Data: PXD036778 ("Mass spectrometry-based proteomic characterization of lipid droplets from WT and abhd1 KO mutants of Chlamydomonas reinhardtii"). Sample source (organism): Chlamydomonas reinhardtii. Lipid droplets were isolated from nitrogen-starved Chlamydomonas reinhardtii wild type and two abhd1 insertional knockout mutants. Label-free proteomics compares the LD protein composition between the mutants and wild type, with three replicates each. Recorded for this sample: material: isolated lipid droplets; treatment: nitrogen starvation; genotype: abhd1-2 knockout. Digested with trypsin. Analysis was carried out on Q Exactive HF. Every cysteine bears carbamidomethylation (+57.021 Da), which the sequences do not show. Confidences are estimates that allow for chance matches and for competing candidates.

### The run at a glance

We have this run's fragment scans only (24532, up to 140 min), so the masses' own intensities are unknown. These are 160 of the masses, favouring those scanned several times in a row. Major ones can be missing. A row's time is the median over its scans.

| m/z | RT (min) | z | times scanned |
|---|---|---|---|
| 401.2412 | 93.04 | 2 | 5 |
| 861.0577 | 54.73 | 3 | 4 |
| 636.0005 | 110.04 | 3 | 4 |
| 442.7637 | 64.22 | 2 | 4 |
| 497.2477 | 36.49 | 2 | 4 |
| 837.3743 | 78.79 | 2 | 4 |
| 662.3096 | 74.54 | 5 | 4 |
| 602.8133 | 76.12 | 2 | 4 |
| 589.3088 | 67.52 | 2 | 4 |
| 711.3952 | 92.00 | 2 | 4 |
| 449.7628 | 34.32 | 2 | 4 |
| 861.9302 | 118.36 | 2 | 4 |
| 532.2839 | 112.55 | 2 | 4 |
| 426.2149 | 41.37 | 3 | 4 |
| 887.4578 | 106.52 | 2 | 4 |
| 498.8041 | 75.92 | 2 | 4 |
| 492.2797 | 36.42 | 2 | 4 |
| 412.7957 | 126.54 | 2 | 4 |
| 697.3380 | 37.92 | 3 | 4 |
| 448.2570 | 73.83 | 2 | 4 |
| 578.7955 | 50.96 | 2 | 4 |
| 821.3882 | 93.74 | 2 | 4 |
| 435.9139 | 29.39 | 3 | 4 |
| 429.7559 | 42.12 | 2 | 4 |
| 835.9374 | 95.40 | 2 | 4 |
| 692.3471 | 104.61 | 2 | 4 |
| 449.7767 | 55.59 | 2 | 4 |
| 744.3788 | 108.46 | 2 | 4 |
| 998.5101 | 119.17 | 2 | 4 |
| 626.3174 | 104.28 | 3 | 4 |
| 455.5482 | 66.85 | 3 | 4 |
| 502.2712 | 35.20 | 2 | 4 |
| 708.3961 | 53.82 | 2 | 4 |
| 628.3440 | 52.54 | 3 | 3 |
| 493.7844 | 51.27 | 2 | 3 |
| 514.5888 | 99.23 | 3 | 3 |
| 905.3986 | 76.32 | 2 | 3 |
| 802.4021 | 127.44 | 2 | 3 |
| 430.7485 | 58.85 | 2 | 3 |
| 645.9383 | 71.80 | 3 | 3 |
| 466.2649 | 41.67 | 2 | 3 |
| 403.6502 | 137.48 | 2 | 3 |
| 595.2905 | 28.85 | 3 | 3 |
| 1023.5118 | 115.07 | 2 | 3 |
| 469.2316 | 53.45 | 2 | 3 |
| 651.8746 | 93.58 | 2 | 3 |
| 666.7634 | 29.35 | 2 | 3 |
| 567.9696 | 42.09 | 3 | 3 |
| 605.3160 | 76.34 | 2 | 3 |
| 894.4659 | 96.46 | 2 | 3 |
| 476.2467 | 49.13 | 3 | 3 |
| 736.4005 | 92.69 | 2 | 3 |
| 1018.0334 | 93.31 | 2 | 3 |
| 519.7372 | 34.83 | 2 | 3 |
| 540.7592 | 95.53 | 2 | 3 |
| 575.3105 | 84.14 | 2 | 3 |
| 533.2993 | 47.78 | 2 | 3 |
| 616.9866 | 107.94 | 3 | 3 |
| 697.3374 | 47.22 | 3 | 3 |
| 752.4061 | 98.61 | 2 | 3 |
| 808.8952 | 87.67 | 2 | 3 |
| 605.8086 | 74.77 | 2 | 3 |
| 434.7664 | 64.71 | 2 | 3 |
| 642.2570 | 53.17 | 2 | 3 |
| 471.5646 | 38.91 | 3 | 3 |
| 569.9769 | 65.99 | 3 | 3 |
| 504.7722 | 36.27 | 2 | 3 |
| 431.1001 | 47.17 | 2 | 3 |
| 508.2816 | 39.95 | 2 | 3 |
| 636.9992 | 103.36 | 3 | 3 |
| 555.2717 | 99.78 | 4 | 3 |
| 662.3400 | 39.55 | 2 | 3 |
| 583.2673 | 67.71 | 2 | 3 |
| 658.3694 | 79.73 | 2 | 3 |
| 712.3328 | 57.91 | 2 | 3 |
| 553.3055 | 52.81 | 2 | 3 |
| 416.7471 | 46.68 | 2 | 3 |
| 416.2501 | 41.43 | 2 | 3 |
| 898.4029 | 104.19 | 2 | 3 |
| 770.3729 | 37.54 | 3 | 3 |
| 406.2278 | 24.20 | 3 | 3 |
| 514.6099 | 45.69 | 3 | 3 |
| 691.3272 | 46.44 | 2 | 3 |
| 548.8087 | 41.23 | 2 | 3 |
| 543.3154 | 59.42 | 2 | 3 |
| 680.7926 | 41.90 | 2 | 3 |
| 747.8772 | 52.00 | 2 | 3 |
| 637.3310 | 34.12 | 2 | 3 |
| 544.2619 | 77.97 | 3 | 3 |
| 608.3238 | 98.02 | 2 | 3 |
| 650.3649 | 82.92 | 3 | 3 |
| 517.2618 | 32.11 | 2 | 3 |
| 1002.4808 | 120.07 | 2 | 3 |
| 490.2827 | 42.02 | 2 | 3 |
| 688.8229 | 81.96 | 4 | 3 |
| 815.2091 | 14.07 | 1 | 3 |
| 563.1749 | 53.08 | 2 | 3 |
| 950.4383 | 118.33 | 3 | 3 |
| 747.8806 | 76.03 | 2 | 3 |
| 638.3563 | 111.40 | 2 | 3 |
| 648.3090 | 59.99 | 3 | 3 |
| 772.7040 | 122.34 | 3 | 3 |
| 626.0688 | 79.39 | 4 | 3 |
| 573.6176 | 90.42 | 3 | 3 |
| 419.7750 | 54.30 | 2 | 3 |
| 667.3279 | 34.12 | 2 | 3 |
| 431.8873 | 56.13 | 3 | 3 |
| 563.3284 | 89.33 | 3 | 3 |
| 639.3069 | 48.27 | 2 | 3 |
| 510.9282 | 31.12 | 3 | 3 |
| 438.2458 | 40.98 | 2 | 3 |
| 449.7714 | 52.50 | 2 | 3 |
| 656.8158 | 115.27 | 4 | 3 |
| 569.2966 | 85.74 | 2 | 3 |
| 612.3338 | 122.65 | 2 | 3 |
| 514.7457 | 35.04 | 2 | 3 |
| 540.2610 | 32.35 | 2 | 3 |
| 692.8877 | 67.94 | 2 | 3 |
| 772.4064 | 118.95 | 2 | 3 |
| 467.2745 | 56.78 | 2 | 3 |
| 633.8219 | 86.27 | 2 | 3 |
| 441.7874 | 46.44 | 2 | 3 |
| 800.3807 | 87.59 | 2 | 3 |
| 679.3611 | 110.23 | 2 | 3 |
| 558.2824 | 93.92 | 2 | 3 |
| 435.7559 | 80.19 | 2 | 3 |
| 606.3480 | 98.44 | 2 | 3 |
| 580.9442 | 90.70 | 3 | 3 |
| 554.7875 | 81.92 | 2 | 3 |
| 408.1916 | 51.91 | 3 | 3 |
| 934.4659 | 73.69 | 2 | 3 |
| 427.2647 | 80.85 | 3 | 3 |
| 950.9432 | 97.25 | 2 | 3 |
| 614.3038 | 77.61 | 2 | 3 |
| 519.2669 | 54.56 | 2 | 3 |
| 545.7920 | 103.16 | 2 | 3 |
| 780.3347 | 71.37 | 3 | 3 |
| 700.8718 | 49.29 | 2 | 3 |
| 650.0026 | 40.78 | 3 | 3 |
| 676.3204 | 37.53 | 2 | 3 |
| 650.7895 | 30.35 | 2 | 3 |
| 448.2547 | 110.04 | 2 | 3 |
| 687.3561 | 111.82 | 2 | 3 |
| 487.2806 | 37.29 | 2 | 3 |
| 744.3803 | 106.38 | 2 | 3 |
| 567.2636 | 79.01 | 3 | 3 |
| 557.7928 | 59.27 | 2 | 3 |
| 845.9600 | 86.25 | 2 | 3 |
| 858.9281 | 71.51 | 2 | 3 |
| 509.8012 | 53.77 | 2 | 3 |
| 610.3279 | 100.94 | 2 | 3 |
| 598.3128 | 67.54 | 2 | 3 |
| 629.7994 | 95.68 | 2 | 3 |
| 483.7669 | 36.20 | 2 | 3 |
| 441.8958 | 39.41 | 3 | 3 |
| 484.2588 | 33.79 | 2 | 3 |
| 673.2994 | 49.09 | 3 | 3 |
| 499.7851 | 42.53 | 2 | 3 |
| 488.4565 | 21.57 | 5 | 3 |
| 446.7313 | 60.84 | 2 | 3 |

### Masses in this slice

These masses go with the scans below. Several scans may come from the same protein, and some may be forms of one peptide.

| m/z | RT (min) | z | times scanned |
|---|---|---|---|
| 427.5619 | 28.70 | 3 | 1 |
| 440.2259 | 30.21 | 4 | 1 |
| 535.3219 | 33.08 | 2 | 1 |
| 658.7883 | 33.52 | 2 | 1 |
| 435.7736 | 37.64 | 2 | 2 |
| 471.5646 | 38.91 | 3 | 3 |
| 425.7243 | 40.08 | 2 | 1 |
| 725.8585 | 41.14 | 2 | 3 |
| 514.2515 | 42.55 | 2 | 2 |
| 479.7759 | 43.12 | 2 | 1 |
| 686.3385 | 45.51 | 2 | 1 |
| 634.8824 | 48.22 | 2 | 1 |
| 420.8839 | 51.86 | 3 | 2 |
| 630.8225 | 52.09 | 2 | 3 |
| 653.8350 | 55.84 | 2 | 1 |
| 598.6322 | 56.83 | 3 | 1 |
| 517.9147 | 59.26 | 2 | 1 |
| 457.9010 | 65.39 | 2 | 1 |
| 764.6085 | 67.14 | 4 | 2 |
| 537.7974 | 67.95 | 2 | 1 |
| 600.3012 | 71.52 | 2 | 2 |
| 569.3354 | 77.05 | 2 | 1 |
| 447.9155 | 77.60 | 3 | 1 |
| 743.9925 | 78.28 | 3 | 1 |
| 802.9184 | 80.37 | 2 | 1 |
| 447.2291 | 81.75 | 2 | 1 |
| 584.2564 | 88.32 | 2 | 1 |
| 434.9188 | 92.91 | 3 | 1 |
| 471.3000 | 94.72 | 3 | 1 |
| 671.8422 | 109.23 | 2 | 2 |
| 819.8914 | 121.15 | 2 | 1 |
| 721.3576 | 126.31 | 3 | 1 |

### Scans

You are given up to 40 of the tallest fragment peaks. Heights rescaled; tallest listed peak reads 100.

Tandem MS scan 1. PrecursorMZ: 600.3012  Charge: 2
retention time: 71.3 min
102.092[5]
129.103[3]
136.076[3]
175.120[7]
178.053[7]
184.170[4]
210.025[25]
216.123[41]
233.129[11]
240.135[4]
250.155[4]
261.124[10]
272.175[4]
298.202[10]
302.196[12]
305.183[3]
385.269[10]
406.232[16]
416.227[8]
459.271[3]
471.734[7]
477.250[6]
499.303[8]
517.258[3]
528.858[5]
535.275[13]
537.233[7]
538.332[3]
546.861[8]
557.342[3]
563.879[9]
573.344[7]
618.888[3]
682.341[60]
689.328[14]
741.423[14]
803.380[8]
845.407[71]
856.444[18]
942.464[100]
Proposed peptide: GSIPYFETSAK - 0.99
Protein: GTP-binding protein YPTC5 (YPTC5, Q39573)
Ion assignments: 305.183 -> y3, 406.232 -> y4, 535.275 -> y5, 682.341 -> y6, 845.407 -> y7, 942.464 -> y8, 471.734 -> y8++, 129.103 -> y1-H2O, 240.135 -> b3-H2O, 233.129 -> internal PY-CO, 261.124 -> internal PY, 537.233 -> internal PYFE, 136.076 -> imm Y

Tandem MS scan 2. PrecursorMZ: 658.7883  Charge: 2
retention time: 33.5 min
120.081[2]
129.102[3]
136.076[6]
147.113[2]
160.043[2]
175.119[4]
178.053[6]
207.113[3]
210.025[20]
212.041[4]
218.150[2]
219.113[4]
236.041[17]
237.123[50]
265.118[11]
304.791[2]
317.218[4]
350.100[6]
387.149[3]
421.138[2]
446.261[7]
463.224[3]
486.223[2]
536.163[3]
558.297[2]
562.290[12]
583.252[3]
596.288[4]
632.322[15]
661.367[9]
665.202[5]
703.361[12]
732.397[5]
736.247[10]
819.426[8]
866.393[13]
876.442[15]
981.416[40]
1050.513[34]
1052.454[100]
Proposed peptide: TYADM(+31.99)AGEEVAK - 0.90
Protein: CR057 protein (CHLRE_03g172300v5, Q84X74)
Ion assignments: 147.113 -> y1, 218.150 -> y2, 317.218 -> y3, 446.261 -> y4, 632.322 -> y6, 703.361 -> y7, 866.393 -> y8, 981.416 -> y9, 1052.454 -> y10, 265.118 -> b2, 129.102 -> y1-H2O, 237.123 -> a2, 350.100 -> internal ADM(+31.99), 387.149 -> internal AGEE, 421.138 -> internal ADM(+31.99)A, 136.076 -> imm Y

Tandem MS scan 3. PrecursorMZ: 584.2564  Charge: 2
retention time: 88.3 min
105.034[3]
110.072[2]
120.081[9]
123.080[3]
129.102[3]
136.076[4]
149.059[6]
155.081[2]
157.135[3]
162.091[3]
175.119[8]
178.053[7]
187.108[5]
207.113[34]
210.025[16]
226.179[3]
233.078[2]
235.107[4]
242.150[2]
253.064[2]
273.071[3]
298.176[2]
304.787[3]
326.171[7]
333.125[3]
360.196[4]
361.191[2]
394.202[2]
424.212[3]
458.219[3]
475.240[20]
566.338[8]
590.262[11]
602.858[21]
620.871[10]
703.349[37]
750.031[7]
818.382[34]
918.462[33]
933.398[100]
Proposed peptide: SFDDLDNWR - 0.99
Protein: GTP-binding protein YPTC5 (YPTC5, Q39573)
Ion assignments: 175.119 -> y1, 361.191 -> y2, 475.240 -> y3, 590.262 -> y4, 703.349 -> y5, 818.382 -> y6, 933.398 -> y7, 235.107 -> b2, 458.219 -> y3-NH3, 207.113 -> a2, 120.081 -> imm F

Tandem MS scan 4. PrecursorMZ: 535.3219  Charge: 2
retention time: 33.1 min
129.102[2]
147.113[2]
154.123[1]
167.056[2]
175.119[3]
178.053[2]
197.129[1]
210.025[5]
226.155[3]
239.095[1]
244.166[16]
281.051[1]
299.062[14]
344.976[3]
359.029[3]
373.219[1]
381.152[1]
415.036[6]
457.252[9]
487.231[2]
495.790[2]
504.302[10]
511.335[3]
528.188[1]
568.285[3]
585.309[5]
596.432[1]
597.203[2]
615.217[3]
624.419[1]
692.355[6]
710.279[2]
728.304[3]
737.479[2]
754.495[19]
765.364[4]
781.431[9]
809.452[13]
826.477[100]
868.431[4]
Proposed peptide: RLAAVISDPK - 0.70
Protein: Protochlorophyllide reductase, chloroplastic (PORA, Q39617), if the peptide is right
Ion assignments: 147.113 -> y1, 244.166 -> y2, 511.335 -> b5, 624.419 -> b6, 826.477 -> b8, 129.102 -> y1-H2O, 226.155 -> y2-H2O, 809.452 -> b8-NH3
Probable second peptide in the scan: NEHM(+15.99)SLPPVQPNRA [z=3] - 381.152 -> b3, 457.252 -> y4, 528.188 -> b4, 585.309 -> y5, 615.217 -> b5, 728.304 -> b6, 781.431 -> y7

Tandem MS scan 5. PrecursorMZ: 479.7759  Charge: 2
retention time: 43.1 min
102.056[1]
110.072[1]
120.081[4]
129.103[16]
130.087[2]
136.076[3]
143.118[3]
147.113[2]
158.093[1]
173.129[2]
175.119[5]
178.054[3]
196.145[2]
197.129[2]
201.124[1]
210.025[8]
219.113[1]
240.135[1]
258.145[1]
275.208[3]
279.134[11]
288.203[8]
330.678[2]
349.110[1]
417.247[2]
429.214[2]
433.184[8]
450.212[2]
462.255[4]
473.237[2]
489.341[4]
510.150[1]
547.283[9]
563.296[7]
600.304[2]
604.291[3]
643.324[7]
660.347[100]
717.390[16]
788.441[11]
Proposed peptide: GIKPLW(+31.99)GR - 0.90
Protein: CR057 protein (CHLRE_03g172300v5, Q84X74)
Ion assignments: 175.119 -> y1, 450.212 -> y3, 563.296 -> y4, 660.347 -> y5, 330.678 -> y5++, 788.441 -> y6, 158.093 -> y1-NH3, 433.184 -> y3-NH3, 643.324 -> y5-NH3, 143.118 -> a2, 429.214 -> internal PLW(+31.99)

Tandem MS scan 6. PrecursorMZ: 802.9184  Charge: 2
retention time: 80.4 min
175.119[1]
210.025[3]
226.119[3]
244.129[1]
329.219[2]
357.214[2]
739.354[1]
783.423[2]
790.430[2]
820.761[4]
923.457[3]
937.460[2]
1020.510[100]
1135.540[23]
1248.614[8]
Proposed peptide: ATALLDPSSGTVGPYR - 0.90
Protein: Uncharacterized protein (CHLRE_09g416800v5, A8J525)
Ion assignments: 175.119 -> y1, 923.457 -> y9, 1020.510 -> y10, 1135.540 -> y11, 1248.614 -> y12, 244.129 -> b3, 357.214 -> b4, 226.119 -> b3-H2O, 329.219 -> a4

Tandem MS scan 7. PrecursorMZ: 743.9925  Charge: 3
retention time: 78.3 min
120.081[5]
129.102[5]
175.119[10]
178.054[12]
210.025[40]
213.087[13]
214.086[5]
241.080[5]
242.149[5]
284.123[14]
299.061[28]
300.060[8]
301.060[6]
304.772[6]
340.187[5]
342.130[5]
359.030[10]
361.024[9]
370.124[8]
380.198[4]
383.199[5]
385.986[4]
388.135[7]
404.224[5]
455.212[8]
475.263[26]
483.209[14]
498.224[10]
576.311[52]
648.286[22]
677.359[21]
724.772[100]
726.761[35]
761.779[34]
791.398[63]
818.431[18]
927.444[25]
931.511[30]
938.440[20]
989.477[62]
Proposed peptide: EEELFM(+15.99)PDAVDM(+15.99)NTTATQR - 0.99
Protein: GTP-binding protein YPTC5 (YPTC5, Q39573)
Ion assignments: 175.119 -> y1, 404.224 -> y3, 475.263 -> y4, 576.311 -> y5, 677.359 -> y6, 791.398 -> y7, 938.440 -> y8, 388.135 -> b3, 648.286 -> b5, 241.080 -> b2-H2O, 370.124 -> b3-H2O, 483.209 -> b4-H2O, 284.123 -> internal PDA, 120.081 -> imm F

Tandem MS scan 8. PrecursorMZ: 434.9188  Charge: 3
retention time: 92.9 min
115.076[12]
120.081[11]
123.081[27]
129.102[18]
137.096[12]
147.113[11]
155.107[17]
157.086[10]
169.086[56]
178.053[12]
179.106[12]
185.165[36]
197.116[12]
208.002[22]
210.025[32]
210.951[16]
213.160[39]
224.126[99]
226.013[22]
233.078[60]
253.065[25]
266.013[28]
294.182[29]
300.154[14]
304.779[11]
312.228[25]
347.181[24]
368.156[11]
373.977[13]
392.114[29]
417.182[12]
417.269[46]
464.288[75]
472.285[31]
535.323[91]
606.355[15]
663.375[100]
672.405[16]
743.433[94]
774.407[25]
Proposed peptide: VLVAEQGAAGLFK - 0.99
Protein: CR057 protein (CHLRE_03g172300v5, Q84X74)
Ion assignments: 147.113 -> y1, 294.182 -> y2, 464.288 -> y4, 535.323 -> y5, 606.355 -> y6, 663.375 -> y7, 213.160 -> b2, 312.228 -> b3, 129.102 -> y1-H2O, 774.407 -> y8-NH3, 185.165 -> a2, 300.154 -> internal VAE, 120.081 -> imm F

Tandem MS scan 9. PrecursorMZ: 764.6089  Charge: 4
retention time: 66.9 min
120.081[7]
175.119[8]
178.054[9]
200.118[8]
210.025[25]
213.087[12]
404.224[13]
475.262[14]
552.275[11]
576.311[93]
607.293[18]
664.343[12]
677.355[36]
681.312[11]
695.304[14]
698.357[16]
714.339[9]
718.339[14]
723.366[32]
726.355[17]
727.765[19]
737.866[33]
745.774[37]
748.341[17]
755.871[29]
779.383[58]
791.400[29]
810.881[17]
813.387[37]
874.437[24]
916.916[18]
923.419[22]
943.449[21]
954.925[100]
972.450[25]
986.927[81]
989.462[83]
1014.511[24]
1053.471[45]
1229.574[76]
Against scan 7, the neutral mass is about 825.45 Da heavier. The peaks in common include scan 7's y1, y3, y4, y5, y6 and y7.
Proposed peptide: NALRNEKEEELFM(+15.99)PDAVDM(+15.99)NTTATQR - 0.90
Protein: GTP-binding protein YPTC5 (YPTC5, Q39573)
Ion assignments: 175.119 -> y1, 404.224 -> y3, 475.262 -> y4, 576.311 -> y5, 677.355 -> y6, 791.400 -> y7, 1053.471 -> y9, 718.339 -> y24++++, 698.357 -> b6, 607.293 -> b10++, 810.881 -> b13++, 916.916 -> b15++, 874.437 -> y8-CH4SO, 989.462 -> y9-CH4SO, 943.449 -> b16-H2O++, 120.081 -> imm F

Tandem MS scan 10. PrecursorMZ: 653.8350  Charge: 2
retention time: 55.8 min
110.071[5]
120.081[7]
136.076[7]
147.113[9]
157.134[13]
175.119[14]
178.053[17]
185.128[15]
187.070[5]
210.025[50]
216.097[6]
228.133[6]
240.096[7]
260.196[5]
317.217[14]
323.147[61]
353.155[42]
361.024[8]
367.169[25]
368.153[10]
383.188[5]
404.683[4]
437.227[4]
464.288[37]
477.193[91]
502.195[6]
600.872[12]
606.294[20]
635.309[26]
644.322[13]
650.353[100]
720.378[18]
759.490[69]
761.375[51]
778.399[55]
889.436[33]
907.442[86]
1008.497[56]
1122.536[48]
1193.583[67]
Proposed peptide: LANTEQGEFGLK - 0.99
Protein: Pherophorin domain-containing protein (CHLRE_02g077550v5, A8IA98)
Ion assignments: 147.113 -> y1, 260.196 -> y2, 317.217 -> y3, 464.288 -> y4, 650.353 -> y6, 778.399 -> y7, 907.442 -> y8, 1008.497 -> y9, 1122.536 -> y10, 1193.583 -> y11, 185.128 -> b2, 761.375 -> y7-NH3, 889.436 -> y8-H2O, 383.188 -> b4-NH3, 157.134 -> a2, 187.070 -> internal GE, 216.097 -> internal NT, 120.081 -> imm F

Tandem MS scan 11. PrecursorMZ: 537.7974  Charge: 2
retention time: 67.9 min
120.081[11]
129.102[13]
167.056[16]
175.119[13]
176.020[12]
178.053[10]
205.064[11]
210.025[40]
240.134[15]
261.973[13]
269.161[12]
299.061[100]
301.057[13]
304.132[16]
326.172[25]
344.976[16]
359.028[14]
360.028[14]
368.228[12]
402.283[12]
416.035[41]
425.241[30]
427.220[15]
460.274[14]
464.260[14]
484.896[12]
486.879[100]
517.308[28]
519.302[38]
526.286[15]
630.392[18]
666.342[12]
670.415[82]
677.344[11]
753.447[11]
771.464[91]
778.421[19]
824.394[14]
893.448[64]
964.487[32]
Proposed peptide: M(+15.99)GVTPLDVVK - 0.75
Protein: CR057 protein (CHLRE_03g172300v5, Q84X74), if the peptide is right
Ion assignments: 460.274 -> y4, 670.415 -> y6, 771.464 -> y7, 205.064 -> b2, 304.132 -> b3, 129.102 -> y1-H2O, 753.447 -> y7-H2O, 240.134 -> b3-CH4SO, 666.342 -> b7-CH4SO, 326.172 -> internal PLD, 425.241 -> internal PLDV, 427.220 -> internal TPLD

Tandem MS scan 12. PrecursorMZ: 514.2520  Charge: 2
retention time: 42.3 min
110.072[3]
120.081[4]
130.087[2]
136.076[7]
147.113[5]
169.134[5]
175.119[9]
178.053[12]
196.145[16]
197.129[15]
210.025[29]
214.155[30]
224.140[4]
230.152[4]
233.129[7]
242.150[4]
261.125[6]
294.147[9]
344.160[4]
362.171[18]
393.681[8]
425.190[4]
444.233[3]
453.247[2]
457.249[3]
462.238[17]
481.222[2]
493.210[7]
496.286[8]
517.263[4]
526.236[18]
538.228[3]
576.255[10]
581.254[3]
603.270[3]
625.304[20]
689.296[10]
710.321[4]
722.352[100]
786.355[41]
Proposed peptide: QIPYTMM(+15.99)K - 0.95; or QIPYTM(+15.99)MK - 0.05
Positional isomers that this scan does not fully resolve.
Protein: CR057 protein (CHLRE_03g172300v5, Q84X74)
Ion assignments under the best match: 147.113 -> y1, 294.147 -> y2, 425.190 -> y3, 526.236 -> y4, 689.296 -> y5, 786.355 -> y6, 393.681 -> y6++, 242.150 -> b2, 130.087 -> y1-NH3, 230.152 -> y2-CH4SO, 462.238 -> y4-CH4SO, 625.304 -> y5-CH4SO, 722.352 -> y6-CH4SO, 224.140 -> b2-H2O, 214.155 -> a2, 344.160 -> internal PYT-H2O, 362.171 -> internal PYT, 493.210 -> internal PYTM, 136.076 -> imm Y

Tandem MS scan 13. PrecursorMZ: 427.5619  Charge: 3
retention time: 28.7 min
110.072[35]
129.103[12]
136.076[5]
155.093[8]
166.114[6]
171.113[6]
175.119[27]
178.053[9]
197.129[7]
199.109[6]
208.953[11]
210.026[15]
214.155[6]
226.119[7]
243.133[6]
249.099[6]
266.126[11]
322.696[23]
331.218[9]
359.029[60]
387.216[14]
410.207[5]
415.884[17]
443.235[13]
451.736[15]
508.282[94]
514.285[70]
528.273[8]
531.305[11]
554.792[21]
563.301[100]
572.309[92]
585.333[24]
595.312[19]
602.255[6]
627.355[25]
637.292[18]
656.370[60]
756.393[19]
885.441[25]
Proposed peptide: HQLEELAERR - 0.99
Protein: Uncharacterized protein (CHLRE_09g390604v5, A0A2K3DDJ6)
Ion assignments: 175.119 -> y1, 331.218 -> y2, 166.114 -> y2++, 531.305 -> y4, 322.696 -> y5++, 387.216 -> y6++, 451.736 -> y7++, 508.282 -> y8++, 572.309 -> y9++, 266.126 -> b2, 637.292 -> b5, 443.235 -> y3-NH3, 627.355 -> y5-NH3, 756.393 -> y6-NH3, 885.441 -> y7-NH3, 563.301 -> y9-H2O++, 249.099 -> b2-NH3, 243.133 -> internal LE, 110.072 -> imm H

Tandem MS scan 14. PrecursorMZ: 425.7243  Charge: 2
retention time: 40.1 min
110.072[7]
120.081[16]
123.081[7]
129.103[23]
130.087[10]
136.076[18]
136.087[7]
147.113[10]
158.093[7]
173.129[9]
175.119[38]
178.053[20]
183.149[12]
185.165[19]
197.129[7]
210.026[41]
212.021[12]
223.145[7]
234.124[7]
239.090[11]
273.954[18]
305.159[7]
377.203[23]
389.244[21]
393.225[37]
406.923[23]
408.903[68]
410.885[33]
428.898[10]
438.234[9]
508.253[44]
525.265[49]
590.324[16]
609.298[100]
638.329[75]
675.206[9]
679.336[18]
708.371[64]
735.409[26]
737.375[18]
Proposed peptide: AAVTDAFR - 0.99
Protein: FAD-binding PCMH-type domain-containing protein (CHLRE_13g567100v5, A0A2K3CZE1)
Ion assignments: 175.119 -> y1, 393.225 -> y3, 508.253 -> y4, 609.298 -> y5, 305.159 -> y5++, 708.371 -> y6, 158.093 -> y1-NH3, 120.081 -> imm F

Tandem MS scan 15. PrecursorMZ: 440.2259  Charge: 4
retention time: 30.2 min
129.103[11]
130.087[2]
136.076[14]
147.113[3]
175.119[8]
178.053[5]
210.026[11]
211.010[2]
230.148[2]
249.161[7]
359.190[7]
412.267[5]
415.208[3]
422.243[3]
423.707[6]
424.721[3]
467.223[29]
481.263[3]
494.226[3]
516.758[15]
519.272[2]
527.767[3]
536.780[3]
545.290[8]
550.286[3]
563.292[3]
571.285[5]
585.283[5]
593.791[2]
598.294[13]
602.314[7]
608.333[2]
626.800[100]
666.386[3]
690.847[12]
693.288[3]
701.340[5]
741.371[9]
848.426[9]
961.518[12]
Proposed peptide: YITKGYVSEEEAGRR - 0.99
Protein: Protochlorophyllide reductase, chloroplastic (PORA, Q39617)
Ion assignments: 175.119 -> y1, 130.087 -> y3+++, 359.190 -> y6++, 423.707 -> y7++, 467.223 -> y8++, 516.758 -> y9++, 598.294 -> y10++, 626.800 -> y11++, 690.847 -> y12++, 741.371 -> y13++, 249.161 -> a2, 230.148 -> internal TK, 136.076 -> imm Y

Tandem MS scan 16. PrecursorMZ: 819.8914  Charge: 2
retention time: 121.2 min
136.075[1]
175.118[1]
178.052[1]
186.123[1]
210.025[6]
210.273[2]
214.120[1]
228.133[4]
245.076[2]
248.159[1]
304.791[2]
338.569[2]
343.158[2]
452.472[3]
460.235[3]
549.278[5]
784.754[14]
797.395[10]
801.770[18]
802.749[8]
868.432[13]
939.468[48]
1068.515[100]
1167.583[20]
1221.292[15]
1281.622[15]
Proposed peptide: EDINVEAAFTCITR - 0.99
Protein: GTP-binding protein YPTC5 (YPTC5, Q39573)
Ion assignments: 175.118 -> y1, 549.278 -> y4, 797.395 -> y6, 868.432 -> y7, 939.468 -> y8, 1068.515 -> y9, 1167.583 -> y10, 1281.622 -> y11, 245.076 -> b2, 186.123 -> internal NV-CO, 214.120 -> internal NV, 228.133 -> internal IN, 343.158 -> internal DIN

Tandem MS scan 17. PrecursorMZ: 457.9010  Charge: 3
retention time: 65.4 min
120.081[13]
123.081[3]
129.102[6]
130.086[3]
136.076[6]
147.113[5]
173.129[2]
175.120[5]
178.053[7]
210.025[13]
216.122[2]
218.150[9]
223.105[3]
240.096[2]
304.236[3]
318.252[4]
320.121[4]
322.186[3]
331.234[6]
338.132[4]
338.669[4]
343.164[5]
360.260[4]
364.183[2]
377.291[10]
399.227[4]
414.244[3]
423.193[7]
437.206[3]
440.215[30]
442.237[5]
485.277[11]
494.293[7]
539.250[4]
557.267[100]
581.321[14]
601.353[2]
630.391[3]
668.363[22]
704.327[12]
Proposed peptide: VRGEDFSSYLAK - 0.99
Protein: Uncharacterized protein (CHLRE_09g390604v5, A0A2K3DDJ6)
Ion assignments: 147.113 -> y1, 218.150 -> y2, 331.234 -> y3, 494.293 -> y4, 581.321 -> y5, 668.363 -> y6, 442.237 -> b4, 557.267 -> b5, 704.327 -> b6, 129.102 -> y1-H2O, 130.086 -> y1-NH3, 120.081 -> b2-NH3++, 539.250 -> b5-H2O, 414.244 -> a4, 338.132 -> internal SSY, 364.183 -> internal SYL, 136.076 -> imm Y

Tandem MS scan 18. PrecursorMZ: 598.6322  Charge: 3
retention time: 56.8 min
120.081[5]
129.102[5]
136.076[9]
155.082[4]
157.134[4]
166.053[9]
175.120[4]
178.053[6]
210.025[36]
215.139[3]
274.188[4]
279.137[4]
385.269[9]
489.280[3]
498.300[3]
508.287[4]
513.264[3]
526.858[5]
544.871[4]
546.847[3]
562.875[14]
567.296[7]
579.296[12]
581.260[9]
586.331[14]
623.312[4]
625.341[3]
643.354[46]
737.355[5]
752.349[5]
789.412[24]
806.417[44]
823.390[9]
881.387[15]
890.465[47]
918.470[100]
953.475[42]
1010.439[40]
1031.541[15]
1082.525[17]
Proposed peptide: QAPASSGIEFYGPN(+0.98)RAK - 0.35; or QAPASSGIEFYGPNR(+0.98)AK - 0.05
Positional isomers that this scan does not fully resolve.
Protein: a variant or close relative of Chlorophyll a-b binding protein of LHCII type I, chloroplastic (cabII-1, P14273), if the peptide is right
Ion assignments under the best match: 489.280 -> y4, 586.331 -> y5, 643.354 -> y6, 806.417 -> y7, 953.475 -> y8, 1082.525 -> y9, 129.102 -> y1-H2O, 581.260 -> b7-H2O, 823.390 -> b9-H2O, 513.264 -> internal PASSGI, 120.081 -> imm F, 136.076 -> imm Y

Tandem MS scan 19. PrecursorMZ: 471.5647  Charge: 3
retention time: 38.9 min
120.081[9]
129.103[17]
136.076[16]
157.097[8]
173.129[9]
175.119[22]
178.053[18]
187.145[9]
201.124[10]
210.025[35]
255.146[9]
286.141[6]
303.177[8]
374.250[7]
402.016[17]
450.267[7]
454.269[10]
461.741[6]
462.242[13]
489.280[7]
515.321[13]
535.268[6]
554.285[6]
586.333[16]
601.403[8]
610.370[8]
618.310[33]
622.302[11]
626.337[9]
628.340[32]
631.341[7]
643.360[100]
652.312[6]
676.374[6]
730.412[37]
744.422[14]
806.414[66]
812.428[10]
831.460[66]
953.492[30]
Proposed peptide: SSGVEFYGPN(+0.98)RAK - 0.98
Protein: Chlorophyll a-b binding protein of LHCII type I, chloroplastic (cabII-1, P14273)
Ion assignments: 374.250 -> y3, 489.280 -> y4, 586.333 -> y5, 643.360 -> y6, 806.414 -> y7, 953.492 -> y8, 129.103 -> y1-H2O, 201.124 -> y2-NH3, 626.337 -> y6-NH3, 286.141 -> internal GVE, 120.081 -> imm F, 136.076 -> imm Y

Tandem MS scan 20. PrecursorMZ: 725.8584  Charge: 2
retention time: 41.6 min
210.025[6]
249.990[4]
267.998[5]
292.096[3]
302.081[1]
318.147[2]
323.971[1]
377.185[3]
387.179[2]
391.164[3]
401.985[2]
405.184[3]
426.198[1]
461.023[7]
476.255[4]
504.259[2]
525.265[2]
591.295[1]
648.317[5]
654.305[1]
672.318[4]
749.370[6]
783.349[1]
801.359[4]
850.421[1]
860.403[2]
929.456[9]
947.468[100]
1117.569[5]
Proposed peptide: VSM(+15.99)GLPTTGSVEEK - 0.99
Protein: CR057 protein (CHLRE_03g172300v5, Q84X74)
Ion assignments: 504.259 -> y4, 591.295 -> y5, 648.317 -> y6, 749.370 -> y7, 850.421 -> y8, 1117.569 -> y11, 391.164 -> b4, 860.403 -> b9, 947.468 -> b10, 929.456 -> b10-H2O, 292.096 -> internal SM(+15.99)G, 318.147 -> internal M(+15.99)GL

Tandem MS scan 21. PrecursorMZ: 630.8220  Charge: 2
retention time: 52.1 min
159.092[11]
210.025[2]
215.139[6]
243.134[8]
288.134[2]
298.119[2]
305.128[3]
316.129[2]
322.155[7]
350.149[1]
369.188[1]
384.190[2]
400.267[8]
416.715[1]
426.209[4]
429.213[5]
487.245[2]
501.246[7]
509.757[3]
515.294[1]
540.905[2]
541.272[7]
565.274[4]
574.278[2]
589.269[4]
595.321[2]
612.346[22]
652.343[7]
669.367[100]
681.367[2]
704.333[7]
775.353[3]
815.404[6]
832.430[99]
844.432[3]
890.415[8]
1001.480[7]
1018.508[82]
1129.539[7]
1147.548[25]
Proposed peptide: IEWYGPDRPK - 0.99
Protein: a variant or close relative of Chlorophyll a-b binding protein of LHCII type I, chloroplastic (cabII-1, P14273)
Ion assignments: 400.267 -> y3, 515.294 -> y4, 612.346 -> y5, 669.367 -> y6, 832.430 -> y7, 416.715 -> y7++, 1018.508 -> y8, 509.757 -> y8++, 1147.548 -> y9, 574.278 -> y9++, 243.134 -> b2, 429.213 -> b3, 595.321 -> y5-NH3, 652.343 -> y6-NH3, 815.404 -> y7-NH3, 1001.480 -> y8-NH3, 501.246 -> y8-NH3++, 1129.539 -> y9-H2O, 565.274 -> y9-H2O++, 215.139 -> a2, 288.134 -> internal EW-CO, 298.119 -> internal EW-H2O, 316.129 -> internal EW, 322.155 -> internal WY-CO, 350.149 -> internal WY, 369.188 -> internal PDR, 426.209 -> internal GPDR, 159.092 -> imm W

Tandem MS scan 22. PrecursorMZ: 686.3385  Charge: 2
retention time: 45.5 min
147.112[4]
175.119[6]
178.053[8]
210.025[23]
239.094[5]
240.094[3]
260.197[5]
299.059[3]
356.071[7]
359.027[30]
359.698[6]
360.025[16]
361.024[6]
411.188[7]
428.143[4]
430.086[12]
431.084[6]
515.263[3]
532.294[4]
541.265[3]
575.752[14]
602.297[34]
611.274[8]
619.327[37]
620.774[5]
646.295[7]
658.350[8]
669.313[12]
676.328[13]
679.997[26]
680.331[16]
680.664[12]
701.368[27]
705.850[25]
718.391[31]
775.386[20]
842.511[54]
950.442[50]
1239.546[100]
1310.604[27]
Proposed peptide: unknown

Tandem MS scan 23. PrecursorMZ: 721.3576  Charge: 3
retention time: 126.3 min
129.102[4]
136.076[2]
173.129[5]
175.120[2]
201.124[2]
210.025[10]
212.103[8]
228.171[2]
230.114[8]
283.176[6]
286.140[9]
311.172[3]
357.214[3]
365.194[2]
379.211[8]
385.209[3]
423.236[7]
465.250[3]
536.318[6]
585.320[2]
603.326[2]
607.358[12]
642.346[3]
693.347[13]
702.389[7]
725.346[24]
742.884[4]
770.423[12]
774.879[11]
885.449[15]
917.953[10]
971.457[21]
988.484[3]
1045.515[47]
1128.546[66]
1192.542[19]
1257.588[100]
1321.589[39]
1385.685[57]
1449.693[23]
Proposed peptide: GATVGDIVKEM(+15.99)GW(+31.99)YALFTR - 0.90
Protein: CR057 protein (CHLRE_03g172300v5, Q84X74)
Ion assignments: 175.120 -> y1, 423.236 -> y3, 536.318 -> y4, 607.358 -> y5, 770.423 -> y6, 988.484 -> y7, 1045.515 -> y8, 1192.542 -> y9, 1321.589 -> y10, 1449.693 -> y11, 725.346 -> y11++, 774.879 -> y12++, 230.114 -> b3, 971.457 -> y7-NH3, 1128.546 -> y9-CH4SO, 1257.588 -> y10-CH4SO, 1385.685 -> y11-CH4SO, 693.347 -> y11-CH4SO++, 742.884 -> y12-CH4SO++, 212.103 -> b3-H2O, 311.172 -> b4-H2O, 173.129 -> internal TV-CO, 201.124 -> internal TV, 228.171 -> internal VK, 286.140 -> internal GDI, 357.214 -> internal VKE, 385.209 -> internal VGDI, 136.076 -> imm Y

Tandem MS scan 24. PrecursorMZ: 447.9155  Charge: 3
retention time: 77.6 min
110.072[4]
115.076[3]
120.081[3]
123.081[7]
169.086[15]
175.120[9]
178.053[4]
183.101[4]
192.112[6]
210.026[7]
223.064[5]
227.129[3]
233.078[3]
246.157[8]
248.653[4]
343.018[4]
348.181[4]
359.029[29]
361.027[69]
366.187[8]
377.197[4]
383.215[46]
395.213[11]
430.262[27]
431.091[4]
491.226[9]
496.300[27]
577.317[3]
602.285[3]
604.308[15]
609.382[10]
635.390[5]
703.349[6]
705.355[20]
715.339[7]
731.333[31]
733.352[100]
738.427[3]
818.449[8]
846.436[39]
Proposed peptide: (+42.01)-YRELELIHAR - 0.85
Protein: Chlorophyll a-b binding protein of LHCII type I, chloroplastic (cabII-1, P14273)
Ion assignments: 175.120 -> y1, 246.157 -> y2, 383.215 -> y3, 192.112 -> y3++, 496.300 -> y4, 248.653 -> y4++, 609.382 -> y5, 738.427 -> y6, 491.226 -> b3, 604.308 -> b4, 733.352 -> b5, 846.436 -> b6, 366.187 -> y3-NH3, 715.339 -> b5-H2O, 705.355 -> a5, 110.072 -> imm H

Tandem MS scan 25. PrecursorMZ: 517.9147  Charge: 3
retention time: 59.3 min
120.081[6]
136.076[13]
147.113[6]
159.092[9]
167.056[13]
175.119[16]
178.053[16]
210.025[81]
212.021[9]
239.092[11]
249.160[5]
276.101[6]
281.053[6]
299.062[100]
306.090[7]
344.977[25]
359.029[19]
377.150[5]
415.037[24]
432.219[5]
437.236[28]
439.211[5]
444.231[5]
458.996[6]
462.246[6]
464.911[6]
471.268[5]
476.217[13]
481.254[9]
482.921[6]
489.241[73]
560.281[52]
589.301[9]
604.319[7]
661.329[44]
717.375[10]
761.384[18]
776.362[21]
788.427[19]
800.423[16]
Proposed peptide: VTM(+15.99)QIWDTAGQER as its M+1 isotope - 0.99
Protein: GTP-binding protein YPTC5 (YPTC5, Q39573)
Ion assignments: 175.119 -> y1, 432.219 -> y3, 489.241 -> y4, 560.281 -> y5, 661.329 -> y6, 776.362 -> y7, 476.217 -> b4, 589.301 -> b5, 377.150 -> internal TM(+15.99)Q, 159.092 -> imm W

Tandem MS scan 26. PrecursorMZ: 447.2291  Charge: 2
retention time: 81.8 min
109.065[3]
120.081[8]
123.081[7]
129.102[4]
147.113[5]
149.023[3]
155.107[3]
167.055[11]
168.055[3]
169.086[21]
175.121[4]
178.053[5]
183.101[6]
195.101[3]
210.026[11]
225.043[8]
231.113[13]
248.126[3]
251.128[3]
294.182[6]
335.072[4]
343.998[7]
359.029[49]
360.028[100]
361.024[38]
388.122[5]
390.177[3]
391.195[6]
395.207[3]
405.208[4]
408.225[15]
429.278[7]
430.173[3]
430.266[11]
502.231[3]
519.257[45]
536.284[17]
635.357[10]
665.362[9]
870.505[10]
Proposed peptide: (-17.03)-QFVQNFK - 0.99
Protein: Protochlorophyllide reductase, chloroplastic (PORA, Q39617)
Ion assignments: 147.113 -> y1, 294.182 -> y2, 408.225 -> y3, 536.284 -> y4, 635.357 -> y5, 129.102 -> y1-H2O, 391.195 -> y3-NH3, 519.257 -> y4-NH3, 231.113 -> a2, 390.177 -> internal QNF, 120.081 -> imm F

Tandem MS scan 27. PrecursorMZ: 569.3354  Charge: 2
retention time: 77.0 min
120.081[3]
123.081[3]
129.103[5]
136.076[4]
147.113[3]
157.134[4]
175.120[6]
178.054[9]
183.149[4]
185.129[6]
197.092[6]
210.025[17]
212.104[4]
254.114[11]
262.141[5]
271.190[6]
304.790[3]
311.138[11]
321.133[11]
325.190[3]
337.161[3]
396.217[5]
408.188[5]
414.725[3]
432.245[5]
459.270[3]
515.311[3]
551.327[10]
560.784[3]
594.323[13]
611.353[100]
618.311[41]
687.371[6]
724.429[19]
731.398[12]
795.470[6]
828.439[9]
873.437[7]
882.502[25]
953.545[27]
Proposed peptide: ALASAIPPLER - 0.99
Protein: Oxidation resistance protein 1 (CHLRE_10g439550v5, A0A2K3DAE8)
Ion assignments: 175.120 -> y1, 611.353 -> y5, 724.429 -> y6, 795.470 -> y7, 882.502 -> y8, 953.545 -> y9, 185.129 -> b2, 594.323 -> y5-NH3, 325.190 -> b4-H2O, 396.217 -> b5-H2O, 157.134 -> a2

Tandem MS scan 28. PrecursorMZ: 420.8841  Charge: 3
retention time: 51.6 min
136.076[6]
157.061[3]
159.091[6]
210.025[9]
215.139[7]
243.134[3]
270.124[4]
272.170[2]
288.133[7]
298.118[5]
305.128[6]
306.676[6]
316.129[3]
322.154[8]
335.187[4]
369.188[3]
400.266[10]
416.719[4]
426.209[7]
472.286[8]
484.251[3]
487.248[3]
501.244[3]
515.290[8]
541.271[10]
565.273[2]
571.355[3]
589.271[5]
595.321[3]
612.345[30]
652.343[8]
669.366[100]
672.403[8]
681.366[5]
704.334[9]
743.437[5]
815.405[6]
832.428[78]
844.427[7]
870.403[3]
Same neutral mass as scan 21, in a different charge state and at about the same time. Shared peaks include scan 21's b2, y3, y4, y5, y6, y7 and y7++.
Proposed peptide: IEWYGPDRPK - 0.99
Protein: a variant or close relative of Chlorophyll a-b binding protein of LHCII type I, chloroplastic (cabII-1, P14273)
Ion assignments: 400.266 -> y3, 515.290 -> y4, 612.345 -> y5, 306.676 -> y5++, 669.366 -> y6, 335.187 -> y6++, 832.428 -> y7, 416.719 -> y7++, 243.134 -> b2, 595.321 -> y5-NH3, 652.343 -> y6-NH3, 815.405 -> y7-NH3, 501.244 -> y8-NH3++, 565.273 -> y9-H2O++, 215.139 -> a2, 288.133 -> internal EW-CO, 298.118 -> internal EW-H2O, 316.129 -> internal EW, 369.188 -> internal PDR, 426.209 -> internal GPDR, 136.076 -> imm Y, 159.091 -> imm W

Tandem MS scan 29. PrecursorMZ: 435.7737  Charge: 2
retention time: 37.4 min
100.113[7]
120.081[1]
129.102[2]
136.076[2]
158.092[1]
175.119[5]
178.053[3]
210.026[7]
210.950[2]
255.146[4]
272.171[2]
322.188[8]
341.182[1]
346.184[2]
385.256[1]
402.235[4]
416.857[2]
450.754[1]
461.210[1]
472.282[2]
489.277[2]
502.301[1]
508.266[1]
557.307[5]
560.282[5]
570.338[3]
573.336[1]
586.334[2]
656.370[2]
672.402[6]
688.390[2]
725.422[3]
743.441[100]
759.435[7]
Proposed peptide: LLATSPLR - 0.80
Protein: Uncharacterized protein (CHLRE_12g489350v5, A0A2K3D276), if the peptide is right
Ion assignments: 175.119 -> y1, 385.256 -> y3, 472.282 -> y4, 573.336 -> y5, 158.092 -> y1-NH3

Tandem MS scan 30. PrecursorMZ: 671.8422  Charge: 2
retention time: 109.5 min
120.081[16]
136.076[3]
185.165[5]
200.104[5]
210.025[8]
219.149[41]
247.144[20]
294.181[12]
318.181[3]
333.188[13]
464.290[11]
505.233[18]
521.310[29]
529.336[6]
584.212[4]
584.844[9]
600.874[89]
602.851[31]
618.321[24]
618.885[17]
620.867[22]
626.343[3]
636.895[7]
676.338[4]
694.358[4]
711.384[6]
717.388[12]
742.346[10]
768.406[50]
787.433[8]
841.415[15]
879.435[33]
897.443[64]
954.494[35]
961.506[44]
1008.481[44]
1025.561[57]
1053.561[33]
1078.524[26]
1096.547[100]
Proposed peptide: FVAQEGW(+3.99)GGLFK - 0.90
Protein: CR057 protein (CHLRE_03g172300v5, Q84X74)
Ion assignments: 294.181 -> y2, 464.290 -> y4, 521.310 -> y5, 711.384 -> y6, 768.406 -> y7, 897.443 -> y8, 1096.547 -> y10, 247.144 -> b2, 318.181 -> b3, 694.358 -> y6-NH3, 879.435 -> y8-H2O, 1008.481 -> y9-NH3, 1078.524 -> y10-H2O, 219.149 -> a2, 200.104 -> internal AQ, 120.081 -> imm F

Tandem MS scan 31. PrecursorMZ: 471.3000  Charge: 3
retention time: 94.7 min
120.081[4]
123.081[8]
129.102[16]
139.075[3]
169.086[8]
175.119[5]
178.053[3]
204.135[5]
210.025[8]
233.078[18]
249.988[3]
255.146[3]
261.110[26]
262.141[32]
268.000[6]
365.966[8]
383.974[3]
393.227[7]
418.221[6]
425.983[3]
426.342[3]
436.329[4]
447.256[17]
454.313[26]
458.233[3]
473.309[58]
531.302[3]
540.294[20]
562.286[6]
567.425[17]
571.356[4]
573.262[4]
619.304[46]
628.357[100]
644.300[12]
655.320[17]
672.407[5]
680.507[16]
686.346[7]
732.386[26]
Proposed peptide: LLKVIILGDSGVGK - 0.90
Protein: GTP-binding protein YPTC5 (YPTC5, Q39573)
Ion assignments: 204.135 -> y2, 447.256 -> y5, 562.286 -> y6, 619.304 -> y7, 732.386 -> y8, 567.425 -> b5, 680.507 -> b6, 129.102 -> y1-H2O, 436.329 -> b4-H2O

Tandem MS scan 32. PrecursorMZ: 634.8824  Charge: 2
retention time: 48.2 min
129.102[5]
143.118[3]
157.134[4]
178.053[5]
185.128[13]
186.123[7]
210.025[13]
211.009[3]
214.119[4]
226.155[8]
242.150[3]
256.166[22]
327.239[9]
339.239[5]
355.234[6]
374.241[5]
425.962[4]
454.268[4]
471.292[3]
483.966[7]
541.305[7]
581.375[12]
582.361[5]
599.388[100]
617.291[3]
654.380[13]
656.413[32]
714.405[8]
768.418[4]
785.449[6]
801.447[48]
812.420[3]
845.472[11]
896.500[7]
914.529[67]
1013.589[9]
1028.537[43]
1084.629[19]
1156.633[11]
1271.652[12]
Proposed peptide: LAAVISDPKLNK - 0.99
Protein: Protochlorophyllide reductase, chloroplastic (PORA, Q39617)
Ion assignments: 374.241 -> y3, 599.388 -> y5, 801.447 -> y7, 914.529 -> y8, 1013.589 -> y9, 1084.629 -> y10, 185.128 -> b2, 256.166 -> b3, 355.234 -> b4, 129.102 -> y1-H2O, 582.361 -> y5-NH3, 157.134 -> a2, 327.239 -> a4, 226.155 -> internal PK, 242.150 -> internal AAV, 339.239 -> internal PKL, 454.268 -> internal DPKL

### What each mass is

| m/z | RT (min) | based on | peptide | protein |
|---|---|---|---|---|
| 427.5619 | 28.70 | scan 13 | HQLEELAERR | Uncharacterized protein (A0A2K3DDJ6) |
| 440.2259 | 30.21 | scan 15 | YITKGYVSEEEAGRR | PORA |
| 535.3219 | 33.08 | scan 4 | RLAAVISDPK (uncertain) | PORA, if the peptide is right |
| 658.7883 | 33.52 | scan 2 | TYADM(+31.99)AGEEVAK | CR057 protein (Q84X74) |
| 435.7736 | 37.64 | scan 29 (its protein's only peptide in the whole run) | LLATSPLR (uncertain) | Uncharacterized protein (A0A2K3D276), if the peptide is right (rests on one peptide) |
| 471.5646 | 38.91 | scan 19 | SSGVEFYGPN(+0.98)RAK | cabII-1 |
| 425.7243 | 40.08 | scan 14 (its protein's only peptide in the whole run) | AAVTDAFR | FAD-binding PCMH-type domain-containing protein (A0A2K3CZE1) (rests on one peptide) |
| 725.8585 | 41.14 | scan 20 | VSM(+15.99)GLPTTGSVEEK | CR057 protein (Q84X74) |
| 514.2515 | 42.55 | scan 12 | QIPYTMM(+15.99)K (site uncertain) | CR057 protein (Q84X74) |
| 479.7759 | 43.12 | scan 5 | GIKPLW(+31.99)GR | CR057 protein (Q84X74) |
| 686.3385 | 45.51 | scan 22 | unknown | - |
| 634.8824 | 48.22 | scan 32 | LAAVISDPKLNK | PORA |
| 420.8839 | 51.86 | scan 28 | IEWYGPDRPK | a variant or close relative of cabII-1 |
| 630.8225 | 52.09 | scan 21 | IEWYGPDRPK | a variant or close relative of cabII-1 |
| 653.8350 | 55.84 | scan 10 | LANTEQGEFGLK | Pherophorin domain-containing protein (A8IA98) |
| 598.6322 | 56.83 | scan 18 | QAPASSGIEFYGPN(+0.98)RAK (only a guess) | a variant or close relative of cabII-1, if the peptide is right |
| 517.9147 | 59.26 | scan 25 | VTM(+15.99)QIWDTAGQER as its M+1 isotope | YPTC5 |
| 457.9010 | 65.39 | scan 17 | VRGEDFSSYLAK | Uncharacterized protein (A0A2K3DDJ6) |
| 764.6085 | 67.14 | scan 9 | NALRNEKEEELFM(+15.99)PDAVDM(+15.99)NTTATQR | YPTC5 |
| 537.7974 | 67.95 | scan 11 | M(+15.99)GVTPLDVVK (uncertain) | CR057 protein (Q84X74), if the peptide is right |
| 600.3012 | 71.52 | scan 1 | GSIPYFETSAK | YPTC5 |
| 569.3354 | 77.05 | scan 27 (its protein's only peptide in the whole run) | ALASAIPPLER | Oxidation resistance protein 1 (A0A2K3DAE8) (rests on one peptide) |
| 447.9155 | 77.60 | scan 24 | (+42.01)-YRELELIHAR | cabII-1 |
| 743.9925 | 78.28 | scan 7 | EEELFM(+15.99)PDAVDM(+15.99)NTTATQR | YPTC5 |
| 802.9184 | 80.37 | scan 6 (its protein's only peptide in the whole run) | ATALLDPSSGTVGPYR | Uncharacterized protein (A8J525) (rests on one peptide) |
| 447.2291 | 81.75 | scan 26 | (-17.03)-QFVQNFK | PORA |
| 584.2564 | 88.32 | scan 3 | SFDDLDNWR | YPTC5 |
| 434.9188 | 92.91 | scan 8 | VLVAEQGAAGLFK | CR057 protein (Q84X74) |
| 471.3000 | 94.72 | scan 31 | LLKVIILGDSGVGK | YPTC5 |
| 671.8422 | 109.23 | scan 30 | FVAQEGW(+3.99)GGLFK | CR057 protein (Q84X74) |
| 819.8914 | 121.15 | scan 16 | EDINVEAAFTCITR | YPTC5 |
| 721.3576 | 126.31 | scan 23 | GATVGDIVKEM(+15.99)GW(+31.99)YALFTR | CR057 protein (Q84X74) |

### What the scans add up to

- Scans 1, 3, 7, 9, 16, 25 and 31: 7 peptides of GTP-binding protein YPTC5 (YPTC5, Q39573). These scans cover residues 8-21, 57-69, 95-103 and 150-200 of its 206 residues.
- Scans 2, 5, 8, 12, 20, 23 and 30: 7 peptides of CR057 protein (CHLRE_03g172300v5, Q84X74). These scans cover residues 106-118, 144-155, 204-231, 293-311 and 336-349 of its 351 residues. Scan 11 may belong here too.
- Scans 13 and 17: 2 peptides of Uncharacterized protein (CHLRE_09g390604v5, A0A2K3DDJ6). These scans cover residues 136-145 and 192-203 of its 246 residues.
- Scans 15, 26 and 32: 3 peptides of Protochlorophyllide reductase, chloroplastic (PORA, Q39617). These scans cover residues 152-158 and 328-354 of its 397 residues. Scan 4 may belong here too.
- Scans 19, 21, 24 and 28: 3 peptides of Chlorophyll a-b binding protein of LHCII type I, chloroplastic (cabII-1, P14273) or of its close relatives. Scan 18 may belong here too.